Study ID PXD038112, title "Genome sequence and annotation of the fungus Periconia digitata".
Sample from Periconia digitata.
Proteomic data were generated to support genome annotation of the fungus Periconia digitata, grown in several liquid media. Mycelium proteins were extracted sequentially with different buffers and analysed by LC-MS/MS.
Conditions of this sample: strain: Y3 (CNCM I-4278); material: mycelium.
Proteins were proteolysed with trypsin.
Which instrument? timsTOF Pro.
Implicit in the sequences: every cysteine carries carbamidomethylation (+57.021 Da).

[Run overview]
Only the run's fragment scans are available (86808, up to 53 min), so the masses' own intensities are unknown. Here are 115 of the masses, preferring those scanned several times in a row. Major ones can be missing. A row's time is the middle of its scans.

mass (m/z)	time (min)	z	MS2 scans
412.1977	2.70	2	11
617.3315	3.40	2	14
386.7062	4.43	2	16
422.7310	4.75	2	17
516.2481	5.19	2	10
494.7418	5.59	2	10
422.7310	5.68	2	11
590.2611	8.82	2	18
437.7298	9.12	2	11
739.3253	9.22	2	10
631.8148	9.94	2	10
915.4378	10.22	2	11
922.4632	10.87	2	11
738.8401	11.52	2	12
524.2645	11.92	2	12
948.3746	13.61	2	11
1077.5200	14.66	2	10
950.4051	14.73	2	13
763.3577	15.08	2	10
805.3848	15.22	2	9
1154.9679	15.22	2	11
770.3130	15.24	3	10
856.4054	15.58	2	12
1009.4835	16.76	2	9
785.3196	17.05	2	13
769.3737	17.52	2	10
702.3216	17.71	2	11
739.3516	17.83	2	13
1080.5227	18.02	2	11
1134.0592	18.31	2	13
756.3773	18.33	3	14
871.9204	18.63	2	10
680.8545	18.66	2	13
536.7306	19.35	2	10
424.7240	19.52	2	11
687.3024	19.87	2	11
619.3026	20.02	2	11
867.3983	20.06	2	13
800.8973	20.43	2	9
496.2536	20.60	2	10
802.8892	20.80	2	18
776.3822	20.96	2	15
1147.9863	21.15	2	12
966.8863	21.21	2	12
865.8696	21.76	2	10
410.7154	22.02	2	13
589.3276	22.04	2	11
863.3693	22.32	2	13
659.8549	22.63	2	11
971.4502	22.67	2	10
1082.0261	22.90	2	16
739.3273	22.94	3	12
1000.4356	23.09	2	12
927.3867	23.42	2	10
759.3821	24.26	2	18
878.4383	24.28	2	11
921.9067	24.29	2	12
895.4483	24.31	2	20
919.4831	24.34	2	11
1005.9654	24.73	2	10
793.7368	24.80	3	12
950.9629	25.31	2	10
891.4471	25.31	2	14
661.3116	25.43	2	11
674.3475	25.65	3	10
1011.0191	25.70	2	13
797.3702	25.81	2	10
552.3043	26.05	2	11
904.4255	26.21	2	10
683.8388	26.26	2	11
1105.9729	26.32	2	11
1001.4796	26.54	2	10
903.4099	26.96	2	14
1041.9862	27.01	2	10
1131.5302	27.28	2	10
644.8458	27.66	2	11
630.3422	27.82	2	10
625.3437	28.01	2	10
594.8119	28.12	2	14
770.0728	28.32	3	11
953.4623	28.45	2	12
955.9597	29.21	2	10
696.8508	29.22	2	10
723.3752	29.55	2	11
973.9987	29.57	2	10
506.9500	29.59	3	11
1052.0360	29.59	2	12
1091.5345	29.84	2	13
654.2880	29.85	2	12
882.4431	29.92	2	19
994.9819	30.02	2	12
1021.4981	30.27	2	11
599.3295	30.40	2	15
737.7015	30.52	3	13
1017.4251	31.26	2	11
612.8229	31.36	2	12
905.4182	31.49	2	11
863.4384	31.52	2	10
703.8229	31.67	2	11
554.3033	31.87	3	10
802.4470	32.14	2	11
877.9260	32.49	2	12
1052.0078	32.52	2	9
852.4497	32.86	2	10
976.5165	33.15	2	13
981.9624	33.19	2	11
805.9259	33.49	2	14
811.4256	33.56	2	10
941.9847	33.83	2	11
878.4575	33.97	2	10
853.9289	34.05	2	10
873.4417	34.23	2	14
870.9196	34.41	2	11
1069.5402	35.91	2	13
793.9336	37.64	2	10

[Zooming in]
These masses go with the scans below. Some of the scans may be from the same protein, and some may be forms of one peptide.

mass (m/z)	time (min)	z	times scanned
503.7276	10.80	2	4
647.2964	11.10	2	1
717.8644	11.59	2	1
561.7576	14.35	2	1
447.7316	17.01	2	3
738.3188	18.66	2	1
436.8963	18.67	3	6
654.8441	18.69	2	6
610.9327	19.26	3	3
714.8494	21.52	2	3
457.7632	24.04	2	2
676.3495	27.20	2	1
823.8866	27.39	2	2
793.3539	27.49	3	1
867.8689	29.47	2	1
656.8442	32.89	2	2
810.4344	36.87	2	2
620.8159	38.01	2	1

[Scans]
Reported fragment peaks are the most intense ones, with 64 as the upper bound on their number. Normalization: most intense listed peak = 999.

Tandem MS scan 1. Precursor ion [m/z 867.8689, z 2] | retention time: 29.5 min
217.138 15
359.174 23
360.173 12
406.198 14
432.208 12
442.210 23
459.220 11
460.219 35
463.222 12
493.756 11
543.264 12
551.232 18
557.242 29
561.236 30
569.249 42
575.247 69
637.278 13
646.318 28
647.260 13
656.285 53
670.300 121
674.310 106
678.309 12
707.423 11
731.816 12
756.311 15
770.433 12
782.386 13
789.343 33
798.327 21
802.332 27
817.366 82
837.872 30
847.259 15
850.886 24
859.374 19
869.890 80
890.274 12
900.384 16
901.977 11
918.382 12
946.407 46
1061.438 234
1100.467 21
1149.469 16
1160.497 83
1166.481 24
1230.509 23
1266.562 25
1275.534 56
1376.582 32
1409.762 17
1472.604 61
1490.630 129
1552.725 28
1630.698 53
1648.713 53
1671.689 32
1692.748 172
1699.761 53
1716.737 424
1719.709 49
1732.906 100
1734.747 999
Peak assignments: 406.20 = y4, 569.25 = y5 +Y, 670.30 = y6 +T, 817.37 = y7 +F, 946.41 = y8 +E, 1061.44 = y9 +D, 1160.50 = y10 +V, 1275.53 = y11 +D, 1376.58 = y12 +T, 1490.63 = y13 +N, 359.17 = b3 +MLN, 460.22 = b4 +T, 575.25 = b5 +D, 674.31 = b6 +V, 789.34 = b7 +D, 918.38 = b8 +E, 1166.48 = b10 +FT, 551.23 = y5-H2O, 1472.60 = y13-H2O, 442.21 = b4-H2O, 557.24 = b5-H2O, 900.38 = b8-H2O, 1149.47 = b10-NH3, 217.14 = a2, 646.32 = a6, 859.37 = parent-NH3++, 1734.75 = parent
ID: MLNTDVDEFTYDGSK
Estimated probability: 99%

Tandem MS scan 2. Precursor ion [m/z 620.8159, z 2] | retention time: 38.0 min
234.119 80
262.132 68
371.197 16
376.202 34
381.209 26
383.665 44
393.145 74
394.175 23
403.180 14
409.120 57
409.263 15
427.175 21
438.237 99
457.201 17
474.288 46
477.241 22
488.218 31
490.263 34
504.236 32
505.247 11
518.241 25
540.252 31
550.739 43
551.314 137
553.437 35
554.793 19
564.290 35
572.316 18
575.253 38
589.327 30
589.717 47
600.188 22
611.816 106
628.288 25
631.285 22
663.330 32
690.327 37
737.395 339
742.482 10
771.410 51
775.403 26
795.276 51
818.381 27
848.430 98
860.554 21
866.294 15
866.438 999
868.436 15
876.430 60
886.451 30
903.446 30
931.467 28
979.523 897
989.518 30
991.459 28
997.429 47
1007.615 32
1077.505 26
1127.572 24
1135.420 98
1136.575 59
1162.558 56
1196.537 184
Peak assignments: 381.21 = y3 +AYK, 438.24 = y4 +G, 551.31 = y5 +I, 737.40 = y6 +W, 866.44 = y7 +E, 979.52 = y8 +L, 490.26 = y8++, 504.24 = b4, 690.33 = b5 +W, 931.47 = b8 +IGA, 848.43 = y7-H2O, 554.79 = y9-H2O++, 1077.51 = b9-NH3, 611.82 = parent-H2O++
ID: NFLEWIGAYK
Estimated probability: 99%

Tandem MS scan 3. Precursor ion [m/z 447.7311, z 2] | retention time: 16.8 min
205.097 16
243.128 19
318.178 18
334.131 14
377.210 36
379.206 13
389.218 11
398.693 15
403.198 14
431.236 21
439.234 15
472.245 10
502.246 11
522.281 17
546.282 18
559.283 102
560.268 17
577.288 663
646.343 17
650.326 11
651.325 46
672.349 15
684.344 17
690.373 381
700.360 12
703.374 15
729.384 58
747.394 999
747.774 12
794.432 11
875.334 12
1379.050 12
Peak assignments: 377.21 = y3 +TTR, 577.29 = y5 +EA, 690.37 = y6 +L, 747.39 = y7 +G, 205.10 = b2 +FG, 318.18 = b3 +L, 559.28 = y5-H2O, 560.27 = y5-NH3, 729.38 = y7-H2O
ID: FGLEATTR
Estimated probability: 99%

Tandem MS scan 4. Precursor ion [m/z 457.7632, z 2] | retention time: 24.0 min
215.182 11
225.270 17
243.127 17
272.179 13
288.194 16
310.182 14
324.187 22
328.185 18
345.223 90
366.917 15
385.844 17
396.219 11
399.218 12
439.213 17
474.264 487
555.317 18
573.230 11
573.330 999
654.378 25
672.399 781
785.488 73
Peak assignments: 345.22 = y3 +GLR, 474.26 = y4 +E, 573.33 = y5 +V, 672.40 = y6 +V, 785.49 = y7 +L, 555.32 = y5-H2O, 328.19 = y6-NH3++, 324.19 = b3-H2O, 399.22 = int(VEGL)
ID: ELVVEGLR
Estimated probability: 99%

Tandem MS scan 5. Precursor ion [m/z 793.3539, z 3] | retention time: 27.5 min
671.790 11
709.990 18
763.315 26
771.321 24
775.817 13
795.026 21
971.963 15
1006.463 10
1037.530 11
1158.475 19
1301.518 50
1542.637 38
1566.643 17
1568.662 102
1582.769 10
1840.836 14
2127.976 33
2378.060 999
Peak assignments: 1037.53 = y8, 1840.84 = y15, 2127.98 = y18 +DAT
ID: SYDATSHFETTTDDIKDIYR
Estimated probability: 60%

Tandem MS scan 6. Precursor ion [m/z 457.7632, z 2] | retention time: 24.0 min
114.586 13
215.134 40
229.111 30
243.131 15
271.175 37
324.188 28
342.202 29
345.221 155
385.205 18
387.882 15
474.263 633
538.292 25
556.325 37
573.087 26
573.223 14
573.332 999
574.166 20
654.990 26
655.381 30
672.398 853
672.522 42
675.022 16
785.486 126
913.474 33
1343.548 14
Same precursor as scan 4 and at about the same time. Recurring here: that scan's y3, y4, y5, y6 and y7.
Peak assignments: 345.22 = y3 +GLR, 474.26 = y4 +E, 573.33 = y5 +V, 672.40 = y6 +V, 785.49 = y7 +L, 243.13 = b2 +EL, 342.20 = b3 +V, 271.18 = y2-NH3, 655.38 = y6-NH3, 324.19 = b3-H2O, 215.13 = a2, 385.21 = int(VVEG)
ID: ELVVEGLR
Estimated probability: 99%

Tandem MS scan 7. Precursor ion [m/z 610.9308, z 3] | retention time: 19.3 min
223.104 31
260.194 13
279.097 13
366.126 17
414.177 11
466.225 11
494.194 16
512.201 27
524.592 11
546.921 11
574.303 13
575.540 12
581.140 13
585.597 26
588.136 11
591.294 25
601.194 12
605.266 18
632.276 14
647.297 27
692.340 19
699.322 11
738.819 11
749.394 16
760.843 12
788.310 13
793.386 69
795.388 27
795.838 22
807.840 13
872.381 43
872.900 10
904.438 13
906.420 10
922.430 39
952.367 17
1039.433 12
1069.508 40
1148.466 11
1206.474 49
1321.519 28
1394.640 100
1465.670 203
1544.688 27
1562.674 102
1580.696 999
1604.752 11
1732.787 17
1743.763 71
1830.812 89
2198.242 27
Peak assignments: 260.19 = y2 +IK, 591.29 = y5 +TDD, 692.34 = y6 +T, 793.39 = y7 +T, 922.43 = y8 +E, 1069.51 = y9 +F, 647.30 = y11++ +SH, 1394.64 = y12 +T, 1465.67 = y13 +A, 1580.70 = y14 +D, 1743.76 = y15 +Y, 872.38 = y15++, 366.13 = b3 +SYD, 1562.67 = y14-H2O, 223.10 = a2, 605.27 = parent-NH3+++, 279.10 = int(YD), 414.18 = int(HFE)
ID: SYDATSHFETTTDDIK
Estimated probability: 99%

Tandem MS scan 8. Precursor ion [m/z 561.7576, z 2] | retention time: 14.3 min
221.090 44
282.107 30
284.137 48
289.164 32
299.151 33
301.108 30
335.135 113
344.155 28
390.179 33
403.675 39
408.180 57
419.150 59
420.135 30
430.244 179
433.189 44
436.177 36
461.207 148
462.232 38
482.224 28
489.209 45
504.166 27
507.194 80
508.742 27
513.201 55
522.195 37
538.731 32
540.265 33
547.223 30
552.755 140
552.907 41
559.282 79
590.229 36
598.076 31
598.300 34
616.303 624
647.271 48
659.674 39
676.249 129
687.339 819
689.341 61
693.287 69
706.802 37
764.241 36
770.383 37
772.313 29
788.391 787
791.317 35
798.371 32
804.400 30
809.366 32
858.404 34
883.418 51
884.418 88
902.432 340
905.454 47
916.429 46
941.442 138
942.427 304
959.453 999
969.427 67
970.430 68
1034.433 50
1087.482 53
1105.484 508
Peak assignments: 430.24 = y3 +PWK, 559.28 = y4 +E, 616.30 = y5 +G, 687.34 = y6 +A, 788.39 = y7 +T, 902.43 = y8 +N, 959.45 = y9 +G, 221.09 = b2 +YG, 335.14 = b3 +N, 436.18 = b4 +T, 693.29 = b7 +AGE, 598.30 = y5-H2O, 770.38 = y7-H2O, 884.42 = y8-H2O, 941.44 = y9-H2O, 942.43 = y9-NH3, 419.15 = b4-NH3, 489.21 = b5-H2O, 547.22 = b6-NH3, 676.25 = b7-NH3, 772.31 = b8-H2O, 552.76 = parent-H2O++, 284.14 = int(PW), 344.16 = int(GNTA)
ID: YGNTAGEPWK
Estimated probability: 99%

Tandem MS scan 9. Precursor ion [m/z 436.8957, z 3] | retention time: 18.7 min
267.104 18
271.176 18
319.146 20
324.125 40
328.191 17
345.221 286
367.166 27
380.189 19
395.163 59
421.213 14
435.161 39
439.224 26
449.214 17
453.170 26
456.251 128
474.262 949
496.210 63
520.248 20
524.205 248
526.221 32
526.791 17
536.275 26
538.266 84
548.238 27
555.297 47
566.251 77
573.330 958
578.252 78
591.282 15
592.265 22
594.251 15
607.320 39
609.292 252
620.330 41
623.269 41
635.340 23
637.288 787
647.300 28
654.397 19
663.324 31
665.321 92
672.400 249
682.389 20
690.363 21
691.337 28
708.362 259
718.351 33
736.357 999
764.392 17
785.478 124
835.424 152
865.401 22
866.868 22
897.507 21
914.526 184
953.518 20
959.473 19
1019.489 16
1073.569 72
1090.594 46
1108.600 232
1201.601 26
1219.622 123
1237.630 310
Compared with scan 4, the neutral mass is about 394.15 Da heavier. Shared peaks include scan 4's y3, y4, y5, y6 and y7.
Peak assignments: 345.22 = y3 +GLR, 474.26 = y4 +E, 573.33 = y5 +V, 672.40 = y6 +V, 785.48 = y7 +L, 914.53 = y8 +E, 1108.60 = y10 +GH, 1237.63 = y11 +E, 395.16 = b4, 524.21 = b5 +E, 637.29 = b6 +L, 319.15 = b6++, 736.36 = b7 +V, 835.42 = b8 +V, 271.18 = y2-NH3, 456.25 = y4-H2O, 328.19 = y6-NH3++, 1090.59 = y10-H2O, 1219.62 = y11-H2O, 718.35 = b7-H2O, 367.17 = a4, 496.21 = a5, 609.29 = a6, 708.36 = a7, 267.10 = int(HE), 324.13 = int(EGH), 380.19 = int(HEL), 453.17 = int(EGHE)
ID: AEGHELVVEGLR
Estimated probability: 99%

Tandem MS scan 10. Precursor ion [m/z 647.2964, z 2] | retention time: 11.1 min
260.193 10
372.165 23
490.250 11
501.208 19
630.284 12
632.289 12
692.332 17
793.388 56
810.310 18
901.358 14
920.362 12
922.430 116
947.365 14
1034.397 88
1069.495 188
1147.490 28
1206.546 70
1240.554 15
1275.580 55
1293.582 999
Compared with scan 7, this peptide measures about 537.19 Da lighter. Recurring here: scan 7's y2, y6, y7, y8 and y9. Shifted by that mass: that scan's y15 to 1206.55 (y10 here).
Peak assignments: 260.19 = y2 +IK, 490.25 = y4 +DD, 692.33 = y6 +TT, 793.39 = y7 +T, 922.43 = y8 +E, 1069.50 = y9 +F, 1206.55 = y10 +H, 372.17 = b3 +SHF, 501.21 = b4 +E, 1034.40 = b9, 1147.49 = b10 +I, 901.36 = b8-H2O, 1293.58 = parent
ID: SHFETTTDDIK
Estimated probability: 99%

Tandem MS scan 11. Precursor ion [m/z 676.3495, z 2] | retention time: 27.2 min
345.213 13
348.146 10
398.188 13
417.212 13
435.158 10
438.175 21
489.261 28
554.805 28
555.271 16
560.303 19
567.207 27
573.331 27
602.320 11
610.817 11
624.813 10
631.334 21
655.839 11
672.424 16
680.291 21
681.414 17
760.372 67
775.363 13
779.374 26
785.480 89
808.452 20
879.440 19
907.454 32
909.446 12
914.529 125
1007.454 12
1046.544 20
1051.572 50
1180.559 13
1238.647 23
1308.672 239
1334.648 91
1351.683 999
Compared with scan 9, this peptide measures about 43.02 Da heavier. Shared peaks include scan 9's y5, y7 and y8. Shifted by that mass: that scan's b4 to 438.18, b6 to 680.29, b7 to 779.37.
Peak assignments: 573.33 = y5, 785.48 = y7 +LV, 914.53 = y8 +E, 1051.57 = y9 +H, 554.81 = y10++ +G, 438.18 = b4, 567.21 = b5 +E, 680.29 = b6 +L, 779.37 = b7 +V, 1007.45 = b9 +VE, 610.82 = y11-NH3++, 1351.68 = parent
ID: [Carbamyl]-AEGHELVVEGLR
Estimated probability: 75%

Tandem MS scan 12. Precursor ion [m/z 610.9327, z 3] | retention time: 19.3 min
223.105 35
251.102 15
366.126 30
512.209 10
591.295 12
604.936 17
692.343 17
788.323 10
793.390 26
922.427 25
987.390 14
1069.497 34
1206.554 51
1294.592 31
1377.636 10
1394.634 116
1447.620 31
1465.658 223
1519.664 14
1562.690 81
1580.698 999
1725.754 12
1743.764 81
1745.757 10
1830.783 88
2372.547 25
The same precursor as scan 7 and at about the same time. Shared peaks include that scan's y6, y7, y8, y9, y12, y13, y14 and y15.
Peak assignments: 591.30 = y5, 692.34 = y6 +T, 793.39 = y7 +T, 922.43 = y8 +E, 1069.50 = y9 +F, 1206.55 = y10 +H, 1394.63 = y12 +TS, 1465.66 = y13 +A, 1580.70 = y14 +D, 1743.76 = y15 +Y, 251.10 = b2 +SY, 366.13 = b3 +D, 1562.69 = y14-H2O, 1725.75 = y15-H2O, 223.11 = a2, 604.94 = parent-H2O+++, 1830.78 = parent
ID: SYDATSHFETTTDDIK
Estimated probability: 99%

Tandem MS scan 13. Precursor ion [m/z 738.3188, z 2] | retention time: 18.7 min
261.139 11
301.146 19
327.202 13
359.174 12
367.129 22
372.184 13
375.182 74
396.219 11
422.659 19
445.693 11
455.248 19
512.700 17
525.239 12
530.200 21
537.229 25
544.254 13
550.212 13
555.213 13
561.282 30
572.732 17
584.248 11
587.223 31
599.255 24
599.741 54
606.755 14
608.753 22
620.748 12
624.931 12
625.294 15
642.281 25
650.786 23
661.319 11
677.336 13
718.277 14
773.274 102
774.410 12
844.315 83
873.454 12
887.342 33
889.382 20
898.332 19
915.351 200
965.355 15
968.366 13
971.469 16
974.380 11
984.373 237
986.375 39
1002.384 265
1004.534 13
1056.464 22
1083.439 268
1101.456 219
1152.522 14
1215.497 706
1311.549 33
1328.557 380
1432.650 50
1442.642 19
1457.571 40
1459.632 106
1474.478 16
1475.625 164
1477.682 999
Peak assignments: 261.14 = y2 +IE, 375.18 = y3 +N, 561.28 = y5 +SV, 367.13 = b3 +NDH, 530.20 = b4 +Y, 587.22 = b5 +G, 773.27 = b7 +GE, 844.32 = b8 +A, 422.66 = b8++, 915.35 = b9 +A, 1002.38 = b10 +S, 1101.46 = b11 +V, 1215.50 = b12 +N, 1328.56 = b13 +I, 544.25 = y5-NH3, 898.33 = b9-NH3, 984.37 = b10-H2O, 1083.44 = b11-H2O, 599.26 = b12-H2O++, 599.74 = b12-NH3++, 1311.55 = b13-NH3, 1475.63 = parent, 301.15 = int(SVN), 327.20 = int(VNI), 372.18 = int(ASVN)
ID: NDHYGGEAASVNIE
Estimated probability: 99%

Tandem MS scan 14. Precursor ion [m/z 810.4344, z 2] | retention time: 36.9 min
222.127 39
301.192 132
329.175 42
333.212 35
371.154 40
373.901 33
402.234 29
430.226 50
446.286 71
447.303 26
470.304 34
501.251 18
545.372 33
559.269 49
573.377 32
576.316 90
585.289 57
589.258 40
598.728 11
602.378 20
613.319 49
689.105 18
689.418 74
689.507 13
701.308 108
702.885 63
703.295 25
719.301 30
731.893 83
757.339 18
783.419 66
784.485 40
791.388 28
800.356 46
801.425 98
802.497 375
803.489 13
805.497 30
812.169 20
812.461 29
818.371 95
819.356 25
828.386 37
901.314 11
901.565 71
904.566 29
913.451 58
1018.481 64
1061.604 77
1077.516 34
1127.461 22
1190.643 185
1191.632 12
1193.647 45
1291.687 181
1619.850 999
Peak assignments: 333.21 = y3 +SVK, 545.37 = y5 +VL, 602.38 = y6 +G, 689.42 = y7 +S, 802.50 = y8 +L, 901.57 = y9 +V, 1061.60 = y10 +C, 1190.64 = y11 +E, 1291.69 = y12 +T, 702.89 = y13++ +L, 430.23 = b5, 559.27 = b6 +E, 719.30 = b7 +C, 818.37 = b8 +V, 1018.48 = b10 +LS, 784.49 = y8-H2O, 800.36 = b8-H2O, 913.45 = b9-H2O, 402.23 = a5, 801.43 = parent-H2O++, 1619.85 = parent
ID: GTGLTECVLSGVLSVK
Estimated probability: 99%

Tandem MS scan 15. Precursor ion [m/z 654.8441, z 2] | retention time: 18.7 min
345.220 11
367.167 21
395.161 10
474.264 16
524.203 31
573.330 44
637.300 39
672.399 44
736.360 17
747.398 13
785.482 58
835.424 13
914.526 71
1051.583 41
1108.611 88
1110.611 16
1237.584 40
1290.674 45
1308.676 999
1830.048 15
Same neutral mass as scan 9, in a different charge state and at about the same time. The peaks in common include that scan's b8, y3, y4, y5, y6, y7, y8 and y10.
Peak assignments: 345.22 = y3 +GLR, 474.26 = y4 +E, 573.33 = y5 +V, 672.40 = y6 +V, 785.48 = y7 +L, 914.53 = y8 +E, 1051.58 = y9 +H, 1108.61 = y10 +G, 395.16 = b4, 524.20 = b5 +E, 736.36 = b7 +LV, 835.42 = b8 +V, 367.17 = a4, 1308.68 = parent
ID: AEGHELVVEGLR
Estimated probability: 99%

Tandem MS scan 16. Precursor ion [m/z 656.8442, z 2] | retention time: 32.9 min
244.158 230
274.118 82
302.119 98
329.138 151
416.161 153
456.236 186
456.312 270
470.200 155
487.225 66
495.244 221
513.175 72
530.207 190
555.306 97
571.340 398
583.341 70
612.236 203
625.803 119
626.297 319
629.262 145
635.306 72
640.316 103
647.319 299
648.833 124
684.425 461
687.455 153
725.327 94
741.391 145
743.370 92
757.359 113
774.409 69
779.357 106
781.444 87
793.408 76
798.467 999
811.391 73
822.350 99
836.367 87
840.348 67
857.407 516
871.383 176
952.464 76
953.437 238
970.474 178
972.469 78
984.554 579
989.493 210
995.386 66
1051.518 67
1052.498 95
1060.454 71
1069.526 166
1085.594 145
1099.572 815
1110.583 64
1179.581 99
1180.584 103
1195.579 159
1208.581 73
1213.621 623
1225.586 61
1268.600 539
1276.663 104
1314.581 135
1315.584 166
Peak assignments: 456.31 = y4, 571.34 = y5 +D, 684.43 = y6 +I, 798.47 = y7 +N, 984.55 = y8 +W, 1099.57 = y9 +D, 1213.62 = y10 +N, 329.14 = b3 +VND, 629.26 = b5 +WN, 970.47 = b8 +IDL, 1069.53 = b9 +V, 781.44 = y7-NH3, 612.24 = b5-NH3, 725.33 = b6-NH3, 840.35 = b7-NH3, 952.46 = b8-H2O, 953.44 = b8-NH3, 1051.52 = b9-H2O, 1052.50 = b9-NH3
ID: VNDWNIDLVPK
Estimated probability: 99%

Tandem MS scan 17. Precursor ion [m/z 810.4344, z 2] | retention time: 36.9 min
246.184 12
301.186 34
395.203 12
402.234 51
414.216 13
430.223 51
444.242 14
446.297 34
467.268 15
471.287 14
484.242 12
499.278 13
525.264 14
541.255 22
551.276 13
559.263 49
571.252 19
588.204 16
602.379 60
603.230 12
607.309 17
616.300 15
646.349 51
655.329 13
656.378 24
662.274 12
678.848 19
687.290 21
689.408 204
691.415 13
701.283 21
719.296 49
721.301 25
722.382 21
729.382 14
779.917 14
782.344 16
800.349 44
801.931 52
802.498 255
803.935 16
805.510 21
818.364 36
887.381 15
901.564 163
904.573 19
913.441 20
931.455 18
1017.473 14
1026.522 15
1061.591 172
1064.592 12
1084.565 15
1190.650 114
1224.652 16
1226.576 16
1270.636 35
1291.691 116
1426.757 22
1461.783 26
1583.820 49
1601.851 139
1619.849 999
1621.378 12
Same precursor as scan 14 and at about the same time. Recurring here: scan 14's b8, y6, y7, y8, y9, y10, y11 and y12.
Peak assignments: 246.18 = y2 +VK, 446.30 = y4 +LS, 602.38 = y6 +GV, 689.41 = y7 +S, 802.50 = y8 +L, 901.56 = y9 +V, 1061.59 = y10 +C, 1190.65 = y11 +E, 1291.69 = y12 +T, 646.35 = y12++, 1461.78 = y14 +GL, 430.22 = b5, 559.26 = b6 +E, 719.30 = b7 +C, 818.36 = b8 +V, 931.46 = b9 +L, 722.38 = y14-H2O++, 541.26 = b6-H2O, 701.28 = b7-H2O, 800.35 = b8-H2O, 913.44 = b9-H2O, 402.23 = a5, 801.93 = parent-NH3++, 1619.85 = parent
ID: GTGLTECVLSGVLSVK
Estimated probability: 99%

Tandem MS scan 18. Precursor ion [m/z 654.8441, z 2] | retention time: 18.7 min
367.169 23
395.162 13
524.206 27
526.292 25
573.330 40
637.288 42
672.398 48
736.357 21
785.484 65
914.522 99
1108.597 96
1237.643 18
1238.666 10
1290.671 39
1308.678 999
The same precursor as scan 15 and at about the same time. Shared peaks include that scan's b4, b5, b7, y5, y6, y7, y8 and y10.
Peak assignments: 573.33 = y5, 672.40 = y6 +V, 785.48 = y7 +L, 914.52 = y8 +E, 526.29 = y9++ +H, 1108.60 = y10 +G, 1237.64 = y11 +E, 395.16 = b4, 524.21 = b5 +E, 637.29 = b6 +L, 736.36 = b7 +V, 367.17 = a4, 1308.68 = parent
ID: AEGHELVVEGLR
Estimated probability: 99%

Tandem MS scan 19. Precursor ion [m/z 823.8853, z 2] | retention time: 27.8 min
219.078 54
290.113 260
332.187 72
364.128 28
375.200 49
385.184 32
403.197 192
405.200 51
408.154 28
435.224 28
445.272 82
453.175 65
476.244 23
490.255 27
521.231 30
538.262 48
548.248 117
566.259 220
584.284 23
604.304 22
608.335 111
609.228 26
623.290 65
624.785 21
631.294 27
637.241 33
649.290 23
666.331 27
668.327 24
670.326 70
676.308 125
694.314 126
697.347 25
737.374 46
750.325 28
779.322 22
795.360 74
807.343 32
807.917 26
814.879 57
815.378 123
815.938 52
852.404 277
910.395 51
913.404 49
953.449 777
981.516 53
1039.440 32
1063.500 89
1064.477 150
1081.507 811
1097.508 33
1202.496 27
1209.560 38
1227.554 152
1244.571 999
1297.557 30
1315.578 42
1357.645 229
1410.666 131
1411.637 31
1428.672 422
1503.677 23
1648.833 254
Peak assignments: 332.19 = y3 +NAK, 445.27 = y4 +I, 608.34 = y5 +Y, 737.37 = y6 +E, 852.40 = y7 +D, 953.45 = y8 +T, 1081.51 = y9 +Q, 1244.57 = y10 +Y, 1357.65 = y11 +L, 1428.67 = y12 +A, 219.08 = b2 +SM, 290.11 = b3 +A, 403.20 = b4 +L, 566.26 = b5 +Y, 694.31 = b6 +Q, 795.36 = b7 +T, 910.40 = b8 +D, 1039.44 = b9 +E, 1202.50 = b10 +Y, 1315.58 = b11 +I, 1063.50 = y9-H2O, 1064.48 = y9-NH3, 1227.55 = y10-NH3, 670.33 = y11-H2O++, 1410.67 = y12-H2O, 385.18 = b4-H2O, 548.25 = b5-H2O, 676.31 = b6-H2O, 1297.56 = b11-H2O, 375.20 = a4, 538.26 = a5, 814.88 = parent-H2O++, 815.38 = parent-NH3++, 476.24 = int(ALYQ)
ID: SMALYQTDEYINAK
Estimated probability: 99%

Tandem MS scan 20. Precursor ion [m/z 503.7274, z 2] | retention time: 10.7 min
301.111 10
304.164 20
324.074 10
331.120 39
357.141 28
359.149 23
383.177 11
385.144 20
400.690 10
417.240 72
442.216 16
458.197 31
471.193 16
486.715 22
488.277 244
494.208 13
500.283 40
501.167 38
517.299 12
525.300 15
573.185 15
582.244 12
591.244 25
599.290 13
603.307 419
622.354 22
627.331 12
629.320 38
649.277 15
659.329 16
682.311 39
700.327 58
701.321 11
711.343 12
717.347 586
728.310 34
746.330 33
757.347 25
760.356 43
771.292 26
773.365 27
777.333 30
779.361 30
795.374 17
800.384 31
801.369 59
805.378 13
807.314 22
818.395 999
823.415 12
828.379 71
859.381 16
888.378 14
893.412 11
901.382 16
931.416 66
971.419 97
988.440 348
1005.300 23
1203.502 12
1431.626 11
Peak assignments: 304.16 = y2 +ER, 417.24 = y3 +I, 488.28 = y4 +A, 603.31 = y5 +D, 717.35 = y6 +N, 818.40 = y7 +T, 700.33 = y6-NH3, 800.38 = y7-H2O, 801.37 = y7-NH3, 400.69 = y7-H2O++, 931.42 = y8-H2O, 501.17 = b5-H2O, 573.19 = b6-NH3, 301.11 = int(NDA), 331.12 = int(TND)
ID: GMTNDAIER
Estimated probability: 99%

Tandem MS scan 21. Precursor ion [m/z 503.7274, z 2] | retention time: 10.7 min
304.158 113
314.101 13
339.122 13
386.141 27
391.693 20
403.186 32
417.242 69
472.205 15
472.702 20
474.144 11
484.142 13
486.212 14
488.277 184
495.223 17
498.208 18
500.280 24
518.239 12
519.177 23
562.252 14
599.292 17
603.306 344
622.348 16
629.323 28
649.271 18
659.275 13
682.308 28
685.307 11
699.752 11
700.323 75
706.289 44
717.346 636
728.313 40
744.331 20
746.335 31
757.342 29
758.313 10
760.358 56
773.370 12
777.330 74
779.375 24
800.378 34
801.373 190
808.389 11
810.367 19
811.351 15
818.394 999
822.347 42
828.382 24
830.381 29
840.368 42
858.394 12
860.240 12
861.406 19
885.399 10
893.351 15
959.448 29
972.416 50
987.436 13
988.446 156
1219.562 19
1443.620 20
Same precursor as scan 20 and at about the same time. Shared peaks include that scan's y2, y3, y4, y5, y6 and y7.
Peak assignments: 304.16 = y2 +ER, 417.24 = y3 +I, 488.28 = y4 +A, 603.31 = y5 +D, 717.35 = y6 +N, 818.39 = y7 +T, 519.18 = b5, 700.32 = y6-NH3, 800.38 = y7-H2O, 801.37 = y7-NH3, 386.14 = b4-H2O, 495.22 = parent-NH3++
ID: GMTNDAIER
Estimated probability: 99%

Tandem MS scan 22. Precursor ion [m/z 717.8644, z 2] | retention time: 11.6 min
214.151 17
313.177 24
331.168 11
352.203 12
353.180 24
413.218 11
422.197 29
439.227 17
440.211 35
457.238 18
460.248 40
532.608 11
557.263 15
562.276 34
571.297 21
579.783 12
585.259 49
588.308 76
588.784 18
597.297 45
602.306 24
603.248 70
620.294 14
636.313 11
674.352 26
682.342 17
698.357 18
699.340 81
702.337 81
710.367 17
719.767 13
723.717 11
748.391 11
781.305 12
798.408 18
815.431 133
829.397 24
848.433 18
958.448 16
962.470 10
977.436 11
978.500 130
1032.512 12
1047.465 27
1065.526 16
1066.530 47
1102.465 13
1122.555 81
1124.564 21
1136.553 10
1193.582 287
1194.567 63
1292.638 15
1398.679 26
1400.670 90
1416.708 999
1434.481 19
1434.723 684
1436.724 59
Peak assignments: 460.25 = y5, 588.31 = y6 +Q, 815.43 = y8 +VQ, 978.50 = y9 +Y, 1065.53 = y10 +S, 1122.56 = y11 +G, 1193.58 = y12 +A, 597.30 = y12++, 457.24 = b5, 620.29 = b6 +Y, 1032.51 = b10, 699.34 = y7-NH3, 798.41 = y8-NH3, 588.78 = y12-NH3++, 353.18 = b4-NH3, 439.23 = b5-H2O, 440.21 = b5-NH3, 702.34 = b7-NH3, 958.45 = b9-NH3, 214.15 = a2, 1434.72 = parent
ID: QIAGSYVQQGQGAK
Estimated probability: 99%

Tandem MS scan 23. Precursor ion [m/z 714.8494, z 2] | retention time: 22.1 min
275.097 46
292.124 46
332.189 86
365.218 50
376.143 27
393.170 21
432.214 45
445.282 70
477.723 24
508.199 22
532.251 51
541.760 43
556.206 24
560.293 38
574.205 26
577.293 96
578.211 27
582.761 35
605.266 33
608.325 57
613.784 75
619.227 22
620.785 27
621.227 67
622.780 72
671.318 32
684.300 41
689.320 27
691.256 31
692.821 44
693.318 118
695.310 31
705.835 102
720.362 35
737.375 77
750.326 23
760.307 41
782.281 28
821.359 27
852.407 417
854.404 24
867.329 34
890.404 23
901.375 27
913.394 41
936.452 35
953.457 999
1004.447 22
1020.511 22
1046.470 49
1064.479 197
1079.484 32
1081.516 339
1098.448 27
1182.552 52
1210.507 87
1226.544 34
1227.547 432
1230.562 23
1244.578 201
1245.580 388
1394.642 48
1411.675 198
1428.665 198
Against scan 19, the neutral mass is about 218.07 Da lighter. Shared peaks include scan 19's y3, y4, y6, y7, y8, y9 and y10. Moved by the same mass: that scan's b7 to 577.29 (b5 here), b9 to 821.36 (b7 here).
Peak assignments: 332.19 = y3 +NAK, 445.28 = y4 +I, 737.38 = y6 +EY, 852.41 = y7 +D, 953.46 = y8 +T, 1081.52 = y9 +Q, 1244.58 = y10 +Y, 577.29 = b5, 821.36 = b7 +DE, 720.36 = y6-NH3, 1064.48 = y9-NH3, 532.25 = y9-H2O++, 1227.55 = y10-NH3, 613.78 = y10-H2O++, 1079.48 = b9-H2O, 705.84 = parent-H2O++, 508.20 = int(YQTD)
ID: ALYQTDEYINAK
Estimated probability: 99%

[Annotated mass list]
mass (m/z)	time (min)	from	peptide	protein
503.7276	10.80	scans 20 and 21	GMTNDAIER	Rab GDP dissociation inhibitor (A0A9W4XN06)
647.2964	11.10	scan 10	SHFETTTDDIK	Rab GDP dissociation inhibitor (A0A9W4XN06)
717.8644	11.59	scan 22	QIAGSYVQQGQGAK	Rab GDP dissociation inhibitor (A0A9W4XN06)
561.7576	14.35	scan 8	YGNTAGEPWK	Rab GDP dissociation inhibitor (A0A9W4XN06)
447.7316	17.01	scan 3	FGLEATTR	Rab GDP dissociation inhibitor (A0A9W4XN06)
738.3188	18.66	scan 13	NDHYGGEAASVNIE	Rab GDP dissociation inhibitor (A0A9W4XN06)
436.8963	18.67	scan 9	AEGHELVVEGLR	Rab GDP dissociation inhibitor (A0A9W4XN06)
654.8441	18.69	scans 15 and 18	AEGHELVVEGLR	Rab GDP dissociation inhibitor (A0A9W4XN06)
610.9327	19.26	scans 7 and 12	SYDATSHFETTTDDIK	Rab GDP dissociation inhibitor (A0A9W4XN06)
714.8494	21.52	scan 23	ALYQTDEYINAK	Rab GDP dissociation inhibitor (A0A9W4XN06)
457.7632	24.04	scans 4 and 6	ELVVEGLR	Rab GDP dissociation inhibitor (A0A9W4XN06)
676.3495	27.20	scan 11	[Carbamyl]-AEGHELVVEGLR (uncertain)	Rab GDP dissociation inhibitor (A0A9W4XN06), if the peptide is right
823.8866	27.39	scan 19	SMALYQTDEYINAK	Rab GDP dissociation inhibitor (A0A9W4XN06)
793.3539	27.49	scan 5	SYDATSHFETTTDDIKDIYR (uncertain)	Rab GDP dissociation inhibitor (A0A9W4XN06), if the peptide is right
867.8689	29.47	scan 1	MLNTDVDEFTYDGSK	Rab GDP dissociation inhibitor (A0A9W4XN06)
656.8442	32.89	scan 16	VNDWNIDLVPK	Rab GDP dissociation inhibitor (A0A9W4XN06)
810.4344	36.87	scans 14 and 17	GTGLTECVLSGVLSVK	Rab GDP dissociation inhibitor (A0A9W4XN06)
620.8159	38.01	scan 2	NFLEWIGAYK	Rab GDP dissociation inhibitor (A0A9W4XN06)

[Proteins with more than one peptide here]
- Scans 1, 2, 3, 4, 6, 7, 8, 9, 10, 12, 13, 14, 15, 16, 17, 18, 19, 20, 21, 22 and 23: 15 peptides of Rab GDP dissociation inhibitor (PDIGIT_LOCUS10676, A0A9W4XN06). These scans cover residues 14-29, 39-52, 58-67, 72-82, 107-120, 149-158, 182-189, 195-217, 259-273, 425-440 and 446-457 of its 465 residues. Scans 5 and 11 may belong here too.